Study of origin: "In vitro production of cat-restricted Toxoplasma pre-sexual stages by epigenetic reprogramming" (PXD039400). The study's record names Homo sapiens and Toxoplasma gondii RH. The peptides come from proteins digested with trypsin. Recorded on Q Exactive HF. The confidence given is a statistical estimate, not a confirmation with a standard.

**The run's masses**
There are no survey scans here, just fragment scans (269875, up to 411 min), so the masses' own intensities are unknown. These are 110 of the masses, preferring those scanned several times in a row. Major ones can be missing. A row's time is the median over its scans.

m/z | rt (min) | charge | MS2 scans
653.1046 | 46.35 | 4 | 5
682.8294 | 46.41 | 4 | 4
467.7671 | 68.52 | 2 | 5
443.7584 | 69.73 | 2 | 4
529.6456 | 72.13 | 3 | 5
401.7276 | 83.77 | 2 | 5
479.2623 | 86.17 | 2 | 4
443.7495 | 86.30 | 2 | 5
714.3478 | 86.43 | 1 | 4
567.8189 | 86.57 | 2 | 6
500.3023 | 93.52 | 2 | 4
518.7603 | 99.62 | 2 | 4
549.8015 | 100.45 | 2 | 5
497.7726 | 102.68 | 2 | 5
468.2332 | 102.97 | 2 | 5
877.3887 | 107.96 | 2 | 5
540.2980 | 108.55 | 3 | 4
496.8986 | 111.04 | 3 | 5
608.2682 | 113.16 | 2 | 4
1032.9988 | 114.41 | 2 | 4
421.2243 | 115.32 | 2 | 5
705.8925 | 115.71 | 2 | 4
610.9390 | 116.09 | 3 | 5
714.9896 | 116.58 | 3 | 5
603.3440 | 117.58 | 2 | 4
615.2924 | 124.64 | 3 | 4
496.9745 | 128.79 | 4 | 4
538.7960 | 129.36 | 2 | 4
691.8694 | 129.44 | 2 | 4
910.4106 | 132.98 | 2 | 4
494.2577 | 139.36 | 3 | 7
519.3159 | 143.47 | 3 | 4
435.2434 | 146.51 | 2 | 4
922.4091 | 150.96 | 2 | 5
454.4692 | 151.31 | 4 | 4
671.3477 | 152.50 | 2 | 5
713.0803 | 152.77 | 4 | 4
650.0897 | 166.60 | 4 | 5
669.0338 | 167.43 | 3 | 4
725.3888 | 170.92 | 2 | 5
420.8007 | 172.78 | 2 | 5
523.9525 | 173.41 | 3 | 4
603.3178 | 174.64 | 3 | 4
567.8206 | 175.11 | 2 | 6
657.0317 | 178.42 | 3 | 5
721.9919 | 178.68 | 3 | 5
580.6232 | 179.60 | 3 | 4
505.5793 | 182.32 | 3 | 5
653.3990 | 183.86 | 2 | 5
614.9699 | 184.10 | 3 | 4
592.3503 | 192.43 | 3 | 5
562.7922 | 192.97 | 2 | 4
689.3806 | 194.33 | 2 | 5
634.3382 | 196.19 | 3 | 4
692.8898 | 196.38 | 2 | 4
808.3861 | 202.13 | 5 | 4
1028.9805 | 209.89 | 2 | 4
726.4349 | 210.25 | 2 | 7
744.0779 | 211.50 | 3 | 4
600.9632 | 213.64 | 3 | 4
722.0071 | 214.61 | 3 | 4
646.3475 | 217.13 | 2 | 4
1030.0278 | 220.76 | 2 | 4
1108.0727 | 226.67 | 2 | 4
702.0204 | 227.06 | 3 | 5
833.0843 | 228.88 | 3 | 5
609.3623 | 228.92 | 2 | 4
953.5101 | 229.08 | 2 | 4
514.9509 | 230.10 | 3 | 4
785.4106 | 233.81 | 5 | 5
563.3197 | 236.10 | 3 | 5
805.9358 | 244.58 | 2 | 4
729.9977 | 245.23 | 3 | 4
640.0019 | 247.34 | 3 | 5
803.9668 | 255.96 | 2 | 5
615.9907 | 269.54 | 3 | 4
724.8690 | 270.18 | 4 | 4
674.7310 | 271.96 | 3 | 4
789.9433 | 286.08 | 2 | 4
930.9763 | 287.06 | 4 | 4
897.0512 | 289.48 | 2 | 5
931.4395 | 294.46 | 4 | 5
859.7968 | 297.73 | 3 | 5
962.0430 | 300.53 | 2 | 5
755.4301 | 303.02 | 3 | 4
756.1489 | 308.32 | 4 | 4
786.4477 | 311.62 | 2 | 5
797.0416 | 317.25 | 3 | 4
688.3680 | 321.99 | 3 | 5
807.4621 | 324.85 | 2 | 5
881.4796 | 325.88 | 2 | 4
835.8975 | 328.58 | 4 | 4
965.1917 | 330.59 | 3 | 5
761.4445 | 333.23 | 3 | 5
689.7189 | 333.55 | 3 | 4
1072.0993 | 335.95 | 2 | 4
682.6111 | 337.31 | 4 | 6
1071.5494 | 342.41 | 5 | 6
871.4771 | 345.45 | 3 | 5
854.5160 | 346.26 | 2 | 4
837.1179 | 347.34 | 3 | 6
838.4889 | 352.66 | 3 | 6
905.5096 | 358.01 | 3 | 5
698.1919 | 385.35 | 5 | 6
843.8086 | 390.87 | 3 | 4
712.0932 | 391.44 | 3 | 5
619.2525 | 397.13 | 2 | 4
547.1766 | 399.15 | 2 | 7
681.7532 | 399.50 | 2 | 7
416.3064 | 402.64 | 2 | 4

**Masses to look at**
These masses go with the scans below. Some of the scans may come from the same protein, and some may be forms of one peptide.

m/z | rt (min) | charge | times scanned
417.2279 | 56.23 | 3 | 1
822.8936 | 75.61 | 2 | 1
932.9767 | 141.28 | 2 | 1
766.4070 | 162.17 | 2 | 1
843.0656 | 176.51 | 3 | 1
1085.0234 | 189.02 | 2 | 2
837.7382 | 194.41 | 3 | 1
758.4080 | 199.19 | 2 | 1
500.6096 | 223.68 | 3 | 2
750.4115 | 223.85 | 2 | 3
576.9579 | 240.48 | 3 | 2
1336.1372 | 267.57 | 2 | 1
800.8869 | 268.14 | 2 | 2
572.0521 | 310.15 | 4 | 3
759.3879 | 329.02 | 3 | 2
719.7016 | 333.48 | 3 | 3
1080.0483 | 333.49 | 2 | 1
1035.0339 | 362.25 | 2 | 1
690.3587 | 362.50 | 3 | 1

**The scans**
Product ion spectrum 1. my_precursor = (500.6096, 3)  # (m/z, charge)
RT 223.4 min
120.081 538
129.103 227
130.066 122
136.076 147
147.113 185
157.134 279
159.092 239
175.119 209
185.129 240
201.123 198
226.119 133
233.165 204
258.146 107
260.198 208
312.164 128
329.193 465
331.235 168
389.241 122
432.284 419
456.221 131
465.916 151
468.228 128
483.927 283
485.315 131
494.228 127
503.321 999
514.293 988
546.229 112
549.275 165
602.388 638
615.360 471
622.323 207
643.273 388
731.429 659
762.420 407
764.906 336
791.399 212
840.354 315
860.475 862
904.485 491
Peak identities:
* 147.113 = y1 +K
* 260.198 = y2 +L
* 331.235 = y3 +A
* 432.284 = y4 +T
* 503.321 = y5 +A
* 602.388 = y6 +V
* 731.429 = y7 +E
* 860.475 = y8 +E
* 185.129 = b2 +AL
* 129.103 = y1-H2O
* 157.134 = a2
* 643.273 = int PTWEE
* 159.092 = imm W
Hits:
#1 ALAPTWEEVATALK (very strong, 99%)
Source protein: protein disulfide-isomerase (TGVEG_249270, A0A125YVQ8, Toxoplasma gondii)

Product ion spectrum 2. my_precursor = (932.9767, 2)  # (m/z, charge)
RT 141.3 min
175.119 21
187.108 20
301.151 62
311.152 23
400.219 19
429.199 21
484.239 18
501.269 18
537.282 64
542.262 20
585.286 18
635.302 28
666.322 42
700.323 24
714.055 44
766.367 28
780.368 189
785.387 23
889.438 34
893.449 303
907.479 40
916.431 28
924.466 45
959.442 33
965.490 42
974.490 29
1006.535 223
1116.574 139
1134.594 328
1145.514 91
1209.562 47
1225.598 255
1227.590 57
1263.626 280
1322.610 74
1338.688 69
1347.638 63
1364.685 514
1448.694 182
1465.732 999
Peak identities:
* 175.119 = y1 +R
* 537.282 = y4 +SQF
* 666.322 = y5 +E
* 780.368 = y6 +N
* 893.449 = y7 +L
* 1006.535 = y8 +L
* 1134.594 = y9 +Q
* 1263.626 = y10 +E
* 1364.685 = y11 +T
* 1465.732 = y12 +T
* 187.108 = b2 +SV
* 301.151 = b3 +N
* 400.219 = b4 +V
* 501.269 = b5 +T
* 1116.574 = y9-H2O
* 1448.694 = y12-NH3
* 484.239 = b5-NH3
* 585.286 = b6-NH3
* 924.466 = prec-NH3^2
Hits:
#1 SVNVTTEQLLNESQFR (very strong, 99%)
Source protein: protein disulfide-isomerase (TGVEG_249270, A0A125YVQ8, Toxoplasma gondii)

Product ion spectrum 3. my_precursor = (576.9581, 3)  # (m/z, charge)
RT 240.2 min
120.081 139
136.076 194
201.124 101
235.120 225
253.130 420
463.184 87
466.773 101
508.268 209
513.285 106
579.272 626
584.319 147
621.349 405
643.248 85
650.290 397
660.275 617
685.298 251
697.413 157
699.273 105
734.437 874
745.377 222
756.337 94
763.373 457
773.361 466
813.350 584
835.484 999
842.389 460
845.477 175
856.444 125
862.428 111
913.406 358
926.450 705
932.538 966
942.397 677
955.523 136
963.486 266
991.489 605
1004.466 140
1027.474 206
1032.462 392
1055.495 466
Peak identities:
* 253.130 = y2 +PH
* 513.285 = y4 +FL
* 584.319 = y5 +A
* 697.413 = y6 +L
* 660.275 = b6
* 773.361 = b7 +L
* 1032.462 = b9 +C(cam)V
* 235.120 = y2-H2O
* 643.248 = b6-NH3
* 756.337 = b7-NH3
* 1004.466 = a9
* 120.081 = imm F
Hits:
#1 KAC(cam)GDQLC(cam)VLAFLPH (strong, 90%)
Source protein: protein disulfide-isomerase (TGVEG_249270, A0A125YVQ8, Toxoplasma gondii)

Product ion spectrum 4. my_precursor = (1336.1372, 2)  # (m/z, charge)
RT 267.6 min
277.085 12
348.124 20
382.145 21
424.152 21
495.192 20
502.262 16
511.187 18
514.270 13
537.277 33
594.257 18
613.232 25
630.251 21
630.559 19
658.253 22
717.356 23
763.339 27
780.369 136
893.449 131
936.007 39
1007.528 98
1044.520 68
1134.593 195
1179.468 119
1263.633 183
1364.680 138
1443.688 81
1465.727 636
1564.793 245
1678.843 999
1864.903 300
Peak identities:
* 537.277 = y4
* 780.369 = y6 +NE
* 893.449 = y7 +L
* 1134.593 = y9 +QL
* 1263.633 = y10 +E
* 1364.680 = y11 +T
* 1465.727 = y12 +T
* 1564.793 = y13 +V
* 1678.843 = y14 +N
* 382.145 = b3 +YAM(ox)
* 511.187 = b4 +E
* 658.253 = b5 +F
* 763.339 = y6-NH3
* 594.257 = b5-CH4SO
* 277.085 = int M(ox)E
* 348.124 = int AM(ox)E
* 424.152 = int M(ox)EF
* 495.192 = int AM(ox)EF
Hits:
#1 YAM(ox)EFFSVNVTTEQLLNESQFR isolated at M+2 (very strong, 99%)
Source protein: protein disulfide-isomerase (TGVEG_249270, A0A125YVQ8, Toxoplasma gondii)

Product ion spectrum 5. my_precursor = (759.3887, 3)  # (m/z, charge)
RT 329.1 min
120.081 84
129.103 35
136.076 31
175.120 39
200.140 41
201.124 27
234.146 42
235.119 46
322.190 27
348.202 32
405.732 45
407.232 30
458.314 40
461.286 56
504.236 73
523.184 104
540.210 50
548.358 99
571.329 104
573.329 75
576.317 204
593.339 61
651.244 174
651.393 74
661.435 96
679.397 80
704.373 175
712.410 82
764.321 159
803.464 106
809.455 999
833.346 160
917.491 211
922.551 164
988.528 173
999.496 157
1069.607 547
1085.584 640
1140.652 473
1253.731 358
Peak identities:
* 234.146 = y2 +SK
* 809.455 = y7
* 1069.607 = y9 +FL
* 1140.652 = y10 +A
* 1253.731 = y11 +L
* 200.140 = b2 +KA
* 523.184 = b5 +C(triox)GD
* 651.244 = b6 +Q
* 764.321 = b7 +L
* 129.103 = y1-H2O
* 235.119 = int PH
* 348.202 = int LPH
* 461.286 = int LPHI
* 576.317 = int PHILD
* 120.081 = imm F
Hits:
#1 KAC(triox)GDQLC(cam)VLAFLPHILDSK (moderate, 80%)
Source protein: protein disulfide-isomerase (TGVEG_249270, A0A125YVQ8, Toxoplasma gondii), if the peptide is right

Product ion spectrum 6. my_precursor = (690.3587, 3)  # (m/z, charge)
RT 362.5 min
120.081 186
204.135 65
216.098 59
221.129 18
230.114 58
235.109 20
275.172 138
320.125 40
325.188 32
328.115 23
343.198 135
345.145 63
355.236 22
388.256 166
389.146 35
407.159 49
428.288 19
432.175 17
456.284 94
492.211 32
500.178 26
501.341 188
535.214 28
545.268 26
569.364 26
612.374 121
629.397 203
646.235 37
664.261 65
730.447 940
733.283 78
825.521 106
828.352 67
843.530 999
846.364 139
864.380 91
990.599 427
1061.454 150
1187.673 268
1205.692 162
Peak identities:
* 204.135 = y2 +GK
* 275.172 = y3 +A
* 388.256 = y4 +L
* 501.341 = y5 +L
* 629.397 = y6 +Q
* 730.447 = y7 +T
* 843.530 = y8 +L
* 990.599 = y9 +F
* 1205.692 = y11 +NT
* 320.125 = b3 +GDF
* 407.159 = b4 +S
* 535.214 = b5 +Q
* 664.261 = b6 +E
* 864.380 = b8 +SI
* 612.374 = y6-NH3
* 825.521 = y8-H2O
* 1187.673 = y11-H2O
* 389.146 = b4-H2O
* 733.283 = b7-H2O
* 846.364 = b8-H2O
* 1061.454 = b10-H2O
* 216.098 = int SQ
* 230.114 = int TQ
* 235.109 = int FS
* 325.188 = int LTQ-H2O
* 343.198 = int LTQ
* 355.236 = int QLL
* 432.175 = int SQES
* 456.284 = int LTQL
* 492.211 = int FSQE
* 120.081 = imm F
Hits:
#1 GDFSQESINTFLTQLLAGK (very strong, 99%)
Source protein: protein disulfide-isomerase (TGVEG_249270, A0A125YVQ8, Toxoplasma gondii)

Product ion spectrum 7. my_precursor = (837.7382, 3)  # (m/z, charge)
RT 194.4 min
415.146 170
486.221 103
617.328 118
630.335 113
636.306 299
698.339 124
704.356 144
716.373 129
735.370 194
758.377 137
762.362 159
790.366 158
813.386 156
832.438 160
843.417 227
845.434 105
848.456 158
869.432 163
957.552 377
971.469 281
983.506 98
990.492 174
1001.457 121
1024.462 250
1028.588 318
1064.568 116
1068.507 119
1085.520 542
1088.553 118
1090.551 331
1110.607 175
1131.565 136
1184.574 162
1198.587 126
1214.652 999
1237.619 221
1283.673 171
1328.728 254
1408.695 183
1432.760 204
Peak identities:
* 636.306 = y5
* 735.370 = y6 +V
* 848.456 = y7 +L
* 1090.551 = y9 +NQ
* 1237.619 = y10 +F
* 1408.695 = y12 +GN
* 762.362 = y13^2 +D
* 869.432 = y15^2 +LT
* 990.492 = y17^2 +IE
* 1088.553 = y19-H2O^2
* 415.146 = b4-H2O
* 1085.520 = b10-H2O
Hits:
#1 ETSDVIELTDGNFNQLVMKDDK (strong, 90%)
Source protein: protein disulfide-isomerase (TGVEG_249270, A0A125YVQ8, Toxoplasma gondii)

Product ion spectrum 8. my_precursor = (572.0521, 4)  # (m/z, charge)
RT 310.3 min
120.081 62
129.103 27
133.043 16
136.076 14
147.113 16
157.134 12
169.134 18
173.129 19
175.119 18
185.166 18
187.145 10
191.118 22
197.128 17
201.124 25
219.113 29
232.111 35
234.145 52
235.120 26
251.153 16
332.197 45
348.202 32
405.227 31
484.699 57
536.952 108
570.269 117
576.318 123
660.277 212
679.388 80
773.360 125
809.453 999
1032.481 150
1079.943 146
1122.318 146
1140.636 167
Against scan 3, this peptide measures about 556.33 Da heavier. Recurring here: that scan's b6 and b7. Moved by the same mass: that scan's y2 to 809.453 (y7 here), y5 to 1140.636 (y10 here).
Peak identities:
* 147.113 = y1 +K
* 234.145 = y2 +S
* 809.453 = y7
* 405.227 = y7^2
* 1140.636 = y10 +AFL
* 660.277 = b6
* 773.360 = b7 +L
* 129.103 = y1-H2O
* 191.118 = int AF-CO
* 219.113 = int AF
* 235.120 = int PH
* 332.197 = int LAF
* 348.202 = int LPH
* 576.318 = int PHILD
* 120.081 = imm F
* 133.043 = imm C(cam)
Hits:
#1 KAC(cam)GDQLC(cam)VLAFLPHILDSK (strong, 90%)
Source protein: protein disulfide-isomerase (TGVEG_249270, A0A125YVQ8, Toxoplasma gondii)

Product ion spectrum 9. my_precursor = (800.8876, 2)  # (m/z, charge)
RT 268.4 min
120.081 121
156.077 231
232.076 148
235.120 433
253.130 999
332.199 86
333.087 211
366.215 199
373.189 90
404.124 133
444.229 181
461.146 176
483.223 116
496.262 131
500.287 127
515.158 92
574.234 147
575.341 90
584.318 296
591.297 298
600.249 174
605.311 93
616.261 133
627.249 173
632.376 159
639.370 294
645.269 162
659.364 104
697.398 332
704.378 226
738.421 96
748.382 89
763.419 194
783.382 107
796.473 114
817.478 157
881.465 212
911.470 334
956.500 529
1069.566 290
Relative to scan 3, this peptide measures about 128.09 Da lighter. Recurring here: scan 3's y2, y5 and y6. Moved by the same mass: that scan's b7 to 645.269 (b6 here).
Peak identities:
* 156.077 = y1 +H
* 253.130 = y2 +P
* 366.215 = y3 +L
* 584.318 = y5 +AF
* 697.398 = y6 +L
* 796.473 = y7 +V
* 956.500 = y8 +C(cam)
* 232.076 = b2 +AC(cam)
* 404.124 = b4 +GD
* 645.269 = b6 +QL
* 235.120 = y2-H2O
* 515.158 = b5-NH3
* 627.249 = b6-H2O
* 332.199 = int LAF
* 333.087 = int C(cam)GD
* 373.189 = int LC(cam)V
* 444.229 = int C(cam)VLA
* 461.146 = int C(cam)GDQ
* 120.081 = imm F
Hits:
#1 AC(cam)GDQLC(cam)VLAFLPH (very strong, 99%)
Source protein: protein disulfide-isomerase (TGVEG_249270, A0A125YVQ8, Toxoplasma gondii)

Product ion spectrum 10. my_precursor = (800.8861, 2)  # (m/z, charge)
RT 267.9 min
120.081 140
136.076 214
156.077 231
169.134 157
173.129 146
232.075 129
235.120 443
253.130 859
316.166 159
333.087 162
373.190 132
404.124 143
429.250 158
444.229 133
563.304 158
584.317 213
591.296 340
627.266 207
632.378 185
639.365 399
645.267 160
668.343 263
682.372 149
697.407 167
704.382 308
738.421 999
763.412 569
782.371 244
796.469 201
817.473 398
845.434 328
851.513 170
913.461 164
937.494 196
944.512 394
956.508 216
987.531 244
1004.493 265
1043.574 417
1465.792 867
The same precursor as scan 9. Shared peaks include scan 9's b4, b6, y1, y2, y5, y6, y7 and y8.
Peak identities:
* 156.077 = y1 +H
* 253.130 = y2 +P
* 584.317 = y5 +AFL
* 697.407 = y6 +L
* 796.469 = y7 +V
* 956.508 = y8 +C(cam)
* 232.075 = b2 +AC(cam)
* 404.124 = b4 +GD
* 645.267 = b6 +QL
* 235.120 = y2-H2O
* 333.087 = int C(cam)GD
* 373.190 = int LC(cam)V
* 429.250 = int AFLP
* 444.229 = int C(cam)VLA
* 120.081 = imm F
Hits:
#1 AC(cam)GDQLC(cam)VLAFLPH (very strong, 99%)
Source protein: protein disulfide-isomerase (TGVEG_249270, A0A125YVQ8, Toxoplasma gondii)

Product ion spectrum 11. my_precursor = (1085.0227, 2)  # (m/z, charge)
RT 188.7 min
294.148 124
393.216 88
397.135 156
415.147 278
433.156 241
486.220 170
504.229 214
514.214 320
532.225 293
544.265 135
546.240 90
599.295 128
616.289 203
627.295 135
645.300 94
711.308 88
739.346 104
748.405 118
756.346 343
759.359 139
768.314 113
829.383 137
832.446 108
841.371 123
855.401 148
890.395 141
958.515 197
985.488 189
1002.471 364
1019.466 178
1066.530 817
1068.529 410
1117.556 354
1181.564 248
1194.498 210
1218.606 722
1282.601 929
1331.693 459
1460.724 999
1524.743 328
Relative to scan 7, this peptide measures about 342.16 Da lighter. Shifted by that mass: that scan's y5 to 294.148 (y2 here), y6 to 393.216 (y3 here), y9 to 748.405 (y6 here), y12 to 1066.530 (y9 here).
Peak identities:
* 294.148 = y2 +M(ox)K
* 393.216 = y3 +V
* 748.405 = y6 +NQL
* 1066.530 = y9 +GNF
* 1181.564 = y10 +D
* 1282.601 = y11 +T
* 1524.743 = y13 +EL
* 433.156 = b4
* 532.225 = b5 +V
* 645.300 = b6 +I
* 1117.556 = y10-CH4SO
* 1218.606 = y11-CH4SO
* 1331.693 = y12-CH4SO
* 415.147 = b4-H2O
* 514.214 = b5-H2O
* 627.295 = b6-H2O
* 756.346 = b7-H2O
* 504.229 = a5
Hits:
#1 ETSDVIELTDGNFNQLVM(ox)K (very strong, 99%)
Source protein: protein disulfide-isomerase (TGVEG_249270, A0A125YVQ8, Toxoplasma gondii)

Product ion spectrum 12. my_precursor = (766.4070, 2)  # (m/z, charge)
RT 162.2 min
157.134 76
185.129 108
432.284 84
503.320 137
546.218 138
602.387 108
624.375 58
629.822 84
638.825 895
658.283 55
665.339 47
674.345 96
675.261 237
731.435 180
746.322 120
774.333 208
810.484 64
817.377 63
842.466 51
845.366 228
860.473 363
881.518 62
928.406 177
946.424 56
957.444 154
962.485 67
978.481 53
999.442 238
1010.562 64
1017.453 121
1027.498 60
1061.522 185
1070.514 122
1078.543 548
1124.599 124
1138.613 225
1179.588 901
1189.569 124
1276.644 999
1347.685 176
Against scan 1, this peptide measures about 31.99 Da heavier. Shared peaks include scan 1's b2, y4, y5, y6, y7 and y8.
Peak identities:
* 432.284 = y4
* 503.320 = y5 +A
* 602.387 = y6 +V
* 731.435 = y7 +E
* 860.473 = y8 +E
* 1078.543 = y9 +W(diox)
* 1179.588 = y10 +T
* 1276.644 = y11 +P
* 638.825 = y11^2
* 1347.685 = y12 +A
* 674.345 = y12^2
* 185.129 = b2 +AL
* 842.466 = y8-H2O
* 1061.522 = y9-NH3
* 629.822 = y11-H2O^2
* 665.339 = y12-H2O^2
* 157.134 = a2
* 546.218 = int PTW(diox)E
* 675.261 = int PTW(diox)EE
* 774.333 = int PTW(diox)EEV
Hits:
#1 ALAPTW(diox)EEVATALK (strong, 90%)
Source protein: protein disulfide-isomerase (TGVEG_249270, A0A125YVQ8, Toxoplasma gondii)

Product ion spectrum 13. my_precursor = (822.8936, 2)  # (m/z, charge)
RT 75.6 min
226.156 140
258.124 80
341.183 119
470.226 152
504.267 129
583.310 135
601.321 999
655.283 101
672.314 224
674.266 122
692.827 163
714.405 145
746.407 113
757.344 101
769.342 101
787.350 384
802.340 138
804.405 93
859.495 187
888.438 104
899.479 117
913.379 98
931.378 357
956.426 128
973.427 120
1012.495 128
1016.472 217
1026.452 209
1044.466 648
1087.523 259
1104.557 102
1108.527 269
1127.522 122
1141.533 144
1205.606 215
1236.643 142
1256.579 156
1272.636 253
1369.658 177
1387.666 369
Peak identities:
* 504.267 = y4
* 601.321 = y5 +P
* 714.405 = y6 +L
* 1087.523 = y9 +DEE
* 1272.636 = y11 +GK
* 1387.666 = y12 +D
* 258.124 = b2 +AW
* 802.340 = b7
* 931.378 = b8 +E
* 1044.466 = b9 +L
* 1141.533 = b10 +P
* 692.827 = b12^2 +KD
* 757.344 = b13^2 +E
* 583.310 = y5-H2O
* 1369.658 = y12-H2O
* 655.283 = b6-H2O
* 913.379 = b8-H2O
* 1026.452 = b9-H2O
* 1016.472 = a9
* 226.156 = int PK
* 341.183 = int PKD
* 470.226 = int PKDE
Hits:
#1 AWDGKDEELPKDEL (very strong, 99%)
Source protein: protein disulfide-isomerase (TGVEG_249270, A0A125YVQ8, Toxoplasma gondii)

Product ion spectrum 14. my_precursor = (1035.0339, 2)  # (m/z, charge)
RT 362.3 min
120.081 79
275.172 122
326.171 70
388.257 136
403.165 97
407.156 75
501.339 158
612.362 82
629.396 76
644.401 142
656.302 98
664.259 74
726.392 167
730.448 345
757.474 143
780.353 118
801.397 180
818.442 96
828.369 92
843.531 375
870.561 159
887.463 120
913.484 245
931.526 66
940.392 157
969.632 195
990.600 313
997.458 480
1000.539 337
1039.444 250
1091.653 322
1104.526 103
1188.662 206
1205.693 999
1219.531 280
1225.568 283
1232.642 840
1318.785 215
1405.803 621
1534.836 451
Same neutral mass as scan 6, in a different charge state and at about the same time. Shared peaks include that scan's y3, y4, y5, y6, y7, y8, y9 and y11.
Peak identities:
* 275.172 = y3 +AGK
* 388.257 = y4 +L
* 501.339 = y5 +L
* 629.396 = y6 +Q
* 730.448 = y7 +T
* 843.531 = y8 +L
* 990.600 = y9 +F
* 1091.653 = y10 +T
* 1205.693 = y11 +N
* 1318.785 = y12 +I
* 1405.803 = y13 +S
* 1534.836 = y14 +E
* 407.156 = b4
* 664.259 = b6 +QE
* 1188.662 = y11-NH3
* 120.081 = imm F
Hits:
#1 GDFSQESINTFLTQLLAGK (very strong, 99%)
Source protein: protein disulfide-isomerase (TGVEG_249270, A0A125YVQ8, Toxoplasma gondii)

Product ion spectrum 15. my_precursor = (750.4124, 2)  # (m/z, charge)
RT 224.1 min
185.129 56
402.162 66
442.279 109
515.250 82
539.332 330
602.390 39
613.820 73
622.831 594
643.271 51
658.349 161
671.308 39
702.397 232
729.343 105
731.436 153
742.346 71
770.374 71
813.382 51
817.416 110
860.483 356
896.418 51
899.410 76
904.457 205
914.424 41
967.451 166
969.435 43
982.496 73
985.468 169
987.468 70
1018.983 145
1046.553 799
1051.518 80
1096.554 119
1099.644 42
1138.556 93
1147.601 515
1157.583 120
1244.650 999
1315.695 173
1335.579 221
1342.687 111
Same neutral mass as scan 1, in a different charge state. The peaks in common include scan 1's b2, y6, y7 and y8.
Peak identities:
* 602.390 = y6
* 731.436 = y7 +E
* 860.483 = y8 +E
* 1046.553 = y9 +W
* 1147.601 = y10 +T
* 1244.650 = y11 +P
* 622.831 = y11^2
* 1315.695 = y12 +A
* 658.349 = y12^2
* 185.129 = b2 +AL
* 613.820 = y11-H2O^2
* 643.271 = int PTWEE
* 742.346 = int PTWEEV
Hits:
#1 ALAPTWEEVATALK (very strong, 99%)
Source protein: protein disulfide-isomerase (TGVEG_249270, A0A125YVQ8, Toxoplasma gondii)
Probable co-eluting peptide: SGDAAIVDMVPGKPMC(cam)VESFSDYPPLGR/4 at m/z 749.61, with b5 402.162, y4 442.279, b6 515.250, y5 539.332, y6 702.397, b8 729.343, y8 904.457, y9 1051.518, y10 1138.556

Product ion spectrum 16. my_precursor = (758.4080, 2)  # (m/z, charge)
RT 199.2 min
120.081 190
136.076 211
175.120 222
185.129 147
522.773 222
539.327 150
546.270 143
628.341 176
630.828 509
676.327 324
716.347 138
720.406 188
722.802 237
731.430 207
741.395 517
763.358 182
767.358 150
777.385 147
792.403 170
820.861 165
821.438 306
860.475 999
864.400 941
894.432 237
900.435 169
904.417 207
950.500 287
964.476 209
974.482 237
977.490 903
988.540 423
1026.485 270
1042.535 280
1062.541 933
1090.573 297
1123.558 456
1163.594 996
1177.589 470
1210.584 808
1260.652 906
Peak identities:
* 731.430 = y7
* 860.475 = y8 +E
* 1062.541 = y9 +W(ox)
* 1163.594 = y10 +T
* 1260.652 = y11 +P
* 630.828 = y11^2
* 185.129 = b2 +AL
* 522.773 = y9-H2O^2
Hits:
#1 ALAPTW(ox)EEVATALK (weak, 40%)
Source protein: protein disulfide-isomerase (TGVEG_249270, A0A125YVQ8, Toxoplasma gondii), if the peptide is right

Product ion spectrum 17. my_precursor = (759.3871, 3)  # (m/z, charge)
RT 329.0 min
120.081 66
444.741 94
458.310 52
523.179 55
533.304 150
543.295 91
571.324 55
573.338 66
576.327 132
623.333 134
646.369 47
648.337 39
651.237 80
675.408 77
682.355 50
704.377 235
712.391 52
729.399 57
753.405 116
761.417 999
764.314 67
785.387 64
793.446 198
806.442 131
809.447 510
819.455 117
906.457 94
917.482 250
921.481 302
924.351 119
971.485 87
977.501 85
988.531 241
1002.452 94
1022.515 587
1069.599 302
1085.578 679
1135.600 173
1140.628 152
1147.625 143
Peak identities:
* 712.391 = y6
* 809.447 = y7 +P
* 1069.599 = y9 +FL
* 1140.628 = y10 +A
* 523.179 = b5
* 651.237 = b6 +Q
* 764.314 = b7 +L
* 924.351 = b8 +C(cam)
* 120.081 = imm F
Hits:
#1 KAC(triox)GDQLC(cam)VLAFLPHILDSK (very weak, 35%)
Source protein: protein disulfide-isomerase (TGVEG_249270, A0A125YVQ8, Toxoplasma gondii), if the peptide is right

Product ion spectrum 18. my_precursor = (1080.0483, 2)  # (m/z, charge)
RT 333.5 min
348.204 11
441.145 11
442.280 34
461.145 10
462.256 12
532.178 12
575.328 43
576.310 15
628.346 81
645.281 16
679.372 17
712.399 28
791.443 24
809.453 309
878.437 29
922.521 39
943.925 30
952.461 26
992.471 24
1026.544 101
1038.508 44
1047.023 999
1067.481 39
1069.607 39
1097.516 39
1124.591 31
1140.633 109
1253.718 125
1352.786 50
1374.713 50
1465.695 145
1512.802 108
Peak identities:
* 462.256 = y4
* 575.328 = y5 +I
* 712.399 = y6 +H
* 809.453 = y7 +P
* 922.521 = y8 +L
* 1069.607 = y9 +F
* 1140.633 = y10 +A
* 1253.718 = y11 +L
* 1352.786 = y12 +V
* 1512.802 = y13 +C(cam)
* 532.178 = b5
* 791.443 = y7-H2O
* 348.204 = int LPH
* 461.145 = int C(cam)GDQ
* 576.310 = int PHILD
Hits:
#1 AC(cam)GDQLC(cam)VLAFLPHILDSK isolated at M+2 (very strong, 99%)
Source protein: protein disulfide-isomerase (TGVEG_249270, A0A125YVQ8, Toxoplasma gondii)

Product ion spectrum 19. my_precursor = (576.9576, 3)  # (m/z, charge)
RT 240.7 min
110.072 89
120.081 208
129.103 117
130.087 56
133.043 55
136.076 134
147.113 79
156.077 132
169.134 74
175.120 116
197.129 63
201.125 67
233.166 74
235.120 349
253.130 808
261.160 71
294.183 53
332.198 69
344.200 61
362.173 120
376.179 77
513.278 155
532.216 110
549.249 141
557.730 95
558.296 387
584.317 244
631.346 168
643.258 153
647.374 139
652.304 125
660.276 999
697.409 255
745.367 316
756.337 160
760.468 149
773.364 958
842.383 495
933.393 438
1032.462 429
The same precursor as scan 3. The peaks in common include scan 3's b6, b7, b9, y2, y4, y5 and y6.
Peak identities:
* 156.077 = y1 +H
* 253.130 = y2 +P
* 513.278 = y4 +FL
* 584.317 = y5 +A
* 697.409 = y6 +L
* 532.216 = b5
* 660.276 = b6 +Q
* 773.364 = b7 +L
* 933.393 = b8 +C(cam)
* 1032.462 = b9 +V
* 235.120 = y2-H2O
* 643.258 = b6-NH3
* 756.337 = b7-NH3
* 745.367 = a7
* 233.166 = int FL-CO
* 261.160 = int FL
* 332.198 = int LAF
* 110.072 = imm H
* 120.081 = imm F
* 133.043 = imm C(cam)
Hits:
#1 KAC(cam)GDQLC(cam)VLAFLPH (very strong, 99%)
Source protein: protein disulfide-isomerase (TGVEG_249270, A0A125YVQ8, Toxoplasma gondii)

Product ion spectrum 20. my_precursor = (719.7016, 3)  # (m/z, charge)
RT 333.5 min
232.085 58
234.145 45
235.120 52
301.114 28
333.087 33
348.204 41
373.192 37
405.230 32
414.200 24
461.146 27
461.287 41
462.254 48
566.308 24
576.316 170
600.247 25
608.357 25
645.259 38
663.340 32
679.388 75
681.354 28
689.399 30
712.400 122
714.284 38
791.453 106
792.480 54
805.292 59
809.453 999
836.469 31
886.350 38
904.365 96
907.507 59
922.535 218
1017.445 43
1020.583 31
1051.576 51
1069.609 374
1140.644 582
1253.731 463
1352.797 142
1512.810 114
Relative to scan 8, this peptide measures about 128.10 Da lighter. The peaks in common include that scan's y2, y7, y7^2 and y10. Shifted by that mass: scan 8's b7 to 645.259 (b6 here).
Peak identities:
* 234.145 = y2 +SK
* 462.254 = y4 +LD
* 712.400 = y6 +HI
* 809.453 = y7 +P
* 405.230 = y7^2
* 922.535 = y8 +L
* 1069.609 = y9 +F
* 1140.644 = y10 +A
* 1253.731 = y11 +L
* 1352.797 = y12 +V
* 1512.810 = y13 +C(cam)
* 645.259 = b6
* 805.292 = b7 +C(cam)
* 904.365 = b8 +V
* 1017.445 = b9 +L
* 791.453 = y7-H2O
* 886.350 = b8-H2O
* 235.120 = int PH
* 301.114 = int GDQ
* 333.087 = int C(cam)GD
* 348.204 = int LPH
* 373.192 = int LC(cam)V
* 414.200 = int GDQL
* 461.146 = int C(cam)GDQ
* 461.287 = int LPHI
* 576.316 = int PHILD
Hits:
#1 AC(cam)GDQLC(cam)VLAFLPHILDSK (very strong, 99%)
Source protein: protein disulfide-isomerase (TGVEG_249270, A0A125YVQ8, Toxoplasma gondii)

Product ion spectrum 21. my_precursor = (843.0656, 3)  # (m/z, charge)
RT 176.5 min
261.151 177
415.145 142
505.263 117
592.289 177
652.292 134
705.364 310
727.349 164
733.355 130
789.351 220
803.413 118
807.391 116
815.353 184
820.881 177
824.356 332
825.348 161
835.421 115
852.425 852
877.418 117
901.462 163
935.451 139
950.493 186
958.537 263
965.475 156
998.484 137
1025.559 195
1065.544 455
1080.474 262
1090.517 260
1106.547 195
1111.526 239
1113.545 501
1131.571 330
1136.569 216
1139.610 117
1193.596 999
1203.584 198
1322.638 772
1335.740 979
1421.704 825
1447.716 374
Compared with scan 7, this peptide measures about 15.98 Da heavier. Shifted by that mass, divided by the ion's charge: that scan's y5 to 652.292, y9 to 1106.547, y15^2 to 877.418, y17^2 to 998.484.
Peak identities:
* 505.263 = y4
* 652.292 = y5 +M(ox)
* 1106.547 = y9
* 820.881 = y14^2
* 877.418 = y15^2 +L
* 998.484 = y17^2 +IE
* 733.355 = y6-H2O
* 415.145 = b4-H2O
Hits:
#1 ETSDVIELTDGNFNQLVM(ox)KDDK (strong, 90%)
Source protein: protein disulfide-isomerase (TGVEG_249270, A0A125YVQ8, Toxoplasma gondii)

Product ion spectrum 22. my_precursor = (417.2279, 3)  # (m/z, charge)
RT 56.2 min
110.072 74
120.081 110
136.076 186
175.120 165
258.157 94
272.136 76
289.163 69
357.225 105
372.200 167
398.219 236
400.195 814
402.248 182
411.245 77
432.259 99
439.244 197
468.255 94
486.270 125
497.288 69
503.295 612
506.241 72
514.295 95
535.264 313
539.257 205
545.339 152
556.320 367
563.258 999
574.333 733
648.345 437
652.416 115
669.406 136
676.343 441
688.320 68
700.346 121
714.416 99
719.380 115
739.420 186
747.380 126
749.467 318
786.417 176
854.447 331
Peak identities:
* 175.120 = y1 +R
* 289.163 = y2 +N
* 402.248 = y3 +L
* 503.295 = y4 +T
* 574.333 = y5 +A
* 400.195 = b3 +RNE
* 563.258 = b4 +Y
* 676.343 = b5 +L
* 747.380 = b6 +A
* 272.136 = y2-NH3
* 486.270 = y4-NH3
* 556.320 = y5-H2O
* 669.406 = y6-H2O
* 372.200 = a3
* 535.264 = a4
* 648.345 = a5
* 719.380 = a6
* 136.076 = imm Y
Hits:
#1 RNEYLATLNR (very strong, 99%)
Source protein: protein disulfide-isomerase (TGVEG_249270, A0A125YVQ8, Toxoplasma gondii)

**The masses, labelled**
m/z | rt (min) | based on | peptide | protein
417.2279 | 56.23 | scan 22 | RNEYLATLNR | protein disulfide-isomerase (A0A125YVQ8)
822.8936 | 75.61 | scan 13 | AWDGKDEELPKDEL | protein disulfide-isomerase (A0A125YVQ8)
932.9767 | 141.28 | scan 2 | SVNVTTEQLLNESQFR | protein disulfide-isomerase (A0A125YVQ8)
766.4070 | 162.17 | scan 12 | ALAPTW(diox)EEVATALK | protein disulfide-isomerase (A0A125YVQ8)
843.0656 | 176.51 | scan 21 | ETSDVIELTDGNFNQLVM(ox)KDDK | protein disulfide-isomerase (A0A125YVQ8)
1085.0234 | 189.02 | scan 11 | ETSDVIELTDGNFNQLVM(ox)K | protein disulfide-isomerase (A0A125YVQ8)
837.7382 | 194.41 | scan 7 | ETSDVIELTDGNFNQLVMKDDK | protein disulfide-isomerase (A0A125YVQ8)
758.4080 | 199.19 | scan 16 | ALAPTW(ox)EEVATALK (only a guess) | protein disulfide-isomerase (A0A125YVQ8), if the peptide is right
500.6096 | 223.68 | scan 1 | ALAPTWEEVATALK | protein disulfide-isomerase (A0A125YVQ8)
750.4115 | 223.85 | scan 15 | ALAPTWEEVATALK | protein disulfide-isomerase (A0A125YVQ8)
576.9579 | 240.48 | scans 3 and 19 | KAC(cam)GDQLC(cam)VLAFLPH | protein disulfide-isomerase (A0A125YVQ8)
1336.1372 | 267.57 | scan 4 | YAM(ox)EFFSVNVTTEQLLNESQFR isolated at M+2 | protein disulfide-isomerase (A0A125YVQ8)
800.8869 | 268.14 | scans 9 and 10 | AC(cam)GDQLC(cam)VLAFLPH | protein disulfide-isomerase (A0A125YVQ8)
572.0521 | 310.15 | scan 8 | KAC(cam)GDQLC(cam)VLAFLPHILDSK | protein disulfide-isomerase (A0A125YVQ8)
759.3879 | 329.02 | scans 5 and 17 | KAC(triox)GDQLC(cam)VLAFLPHILDSK (uncertain) | protein disulfide-isomerase (A0A125YVQ8), if the peptide is right
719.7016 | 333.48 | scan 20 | AC(cam)GDQLC(cam)VLAFLPHILDSK | protein disulfide-isomerase (A0A125YVQ8)
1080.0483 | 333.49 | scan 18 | AC(cam)GDQLC(cam)VLAFLPHILDSK isolated at M+2 | protein disulfide-isomerase (A0A125YVQ8)
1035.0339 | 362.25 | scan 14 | GDFSQESINTFLTQLLAGK | protein disulfide-isomerase (A0A125YVQ8)
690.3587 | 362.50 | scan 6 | GDFSQESINTFLTQLLAGK | protein disulfide-isomerase (A0A125YVQ8)

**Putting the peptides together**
- Scans 1, 2, 3, 4, 6, 7, 8, 9, 10, 11, 12, 13, 14, 15, 18, 19, 20, 21 and 22: 12 peptides of protein disulfide-isomerase (TGVEG_249270, A0A125YVQ8, Toxoplasma gondii). These scans cover residues 286-307, 324-337, 393-434, 438-447, 498-516 and 534-547 of its 547 residues. Scans 5, 16 and 17 may belong here too.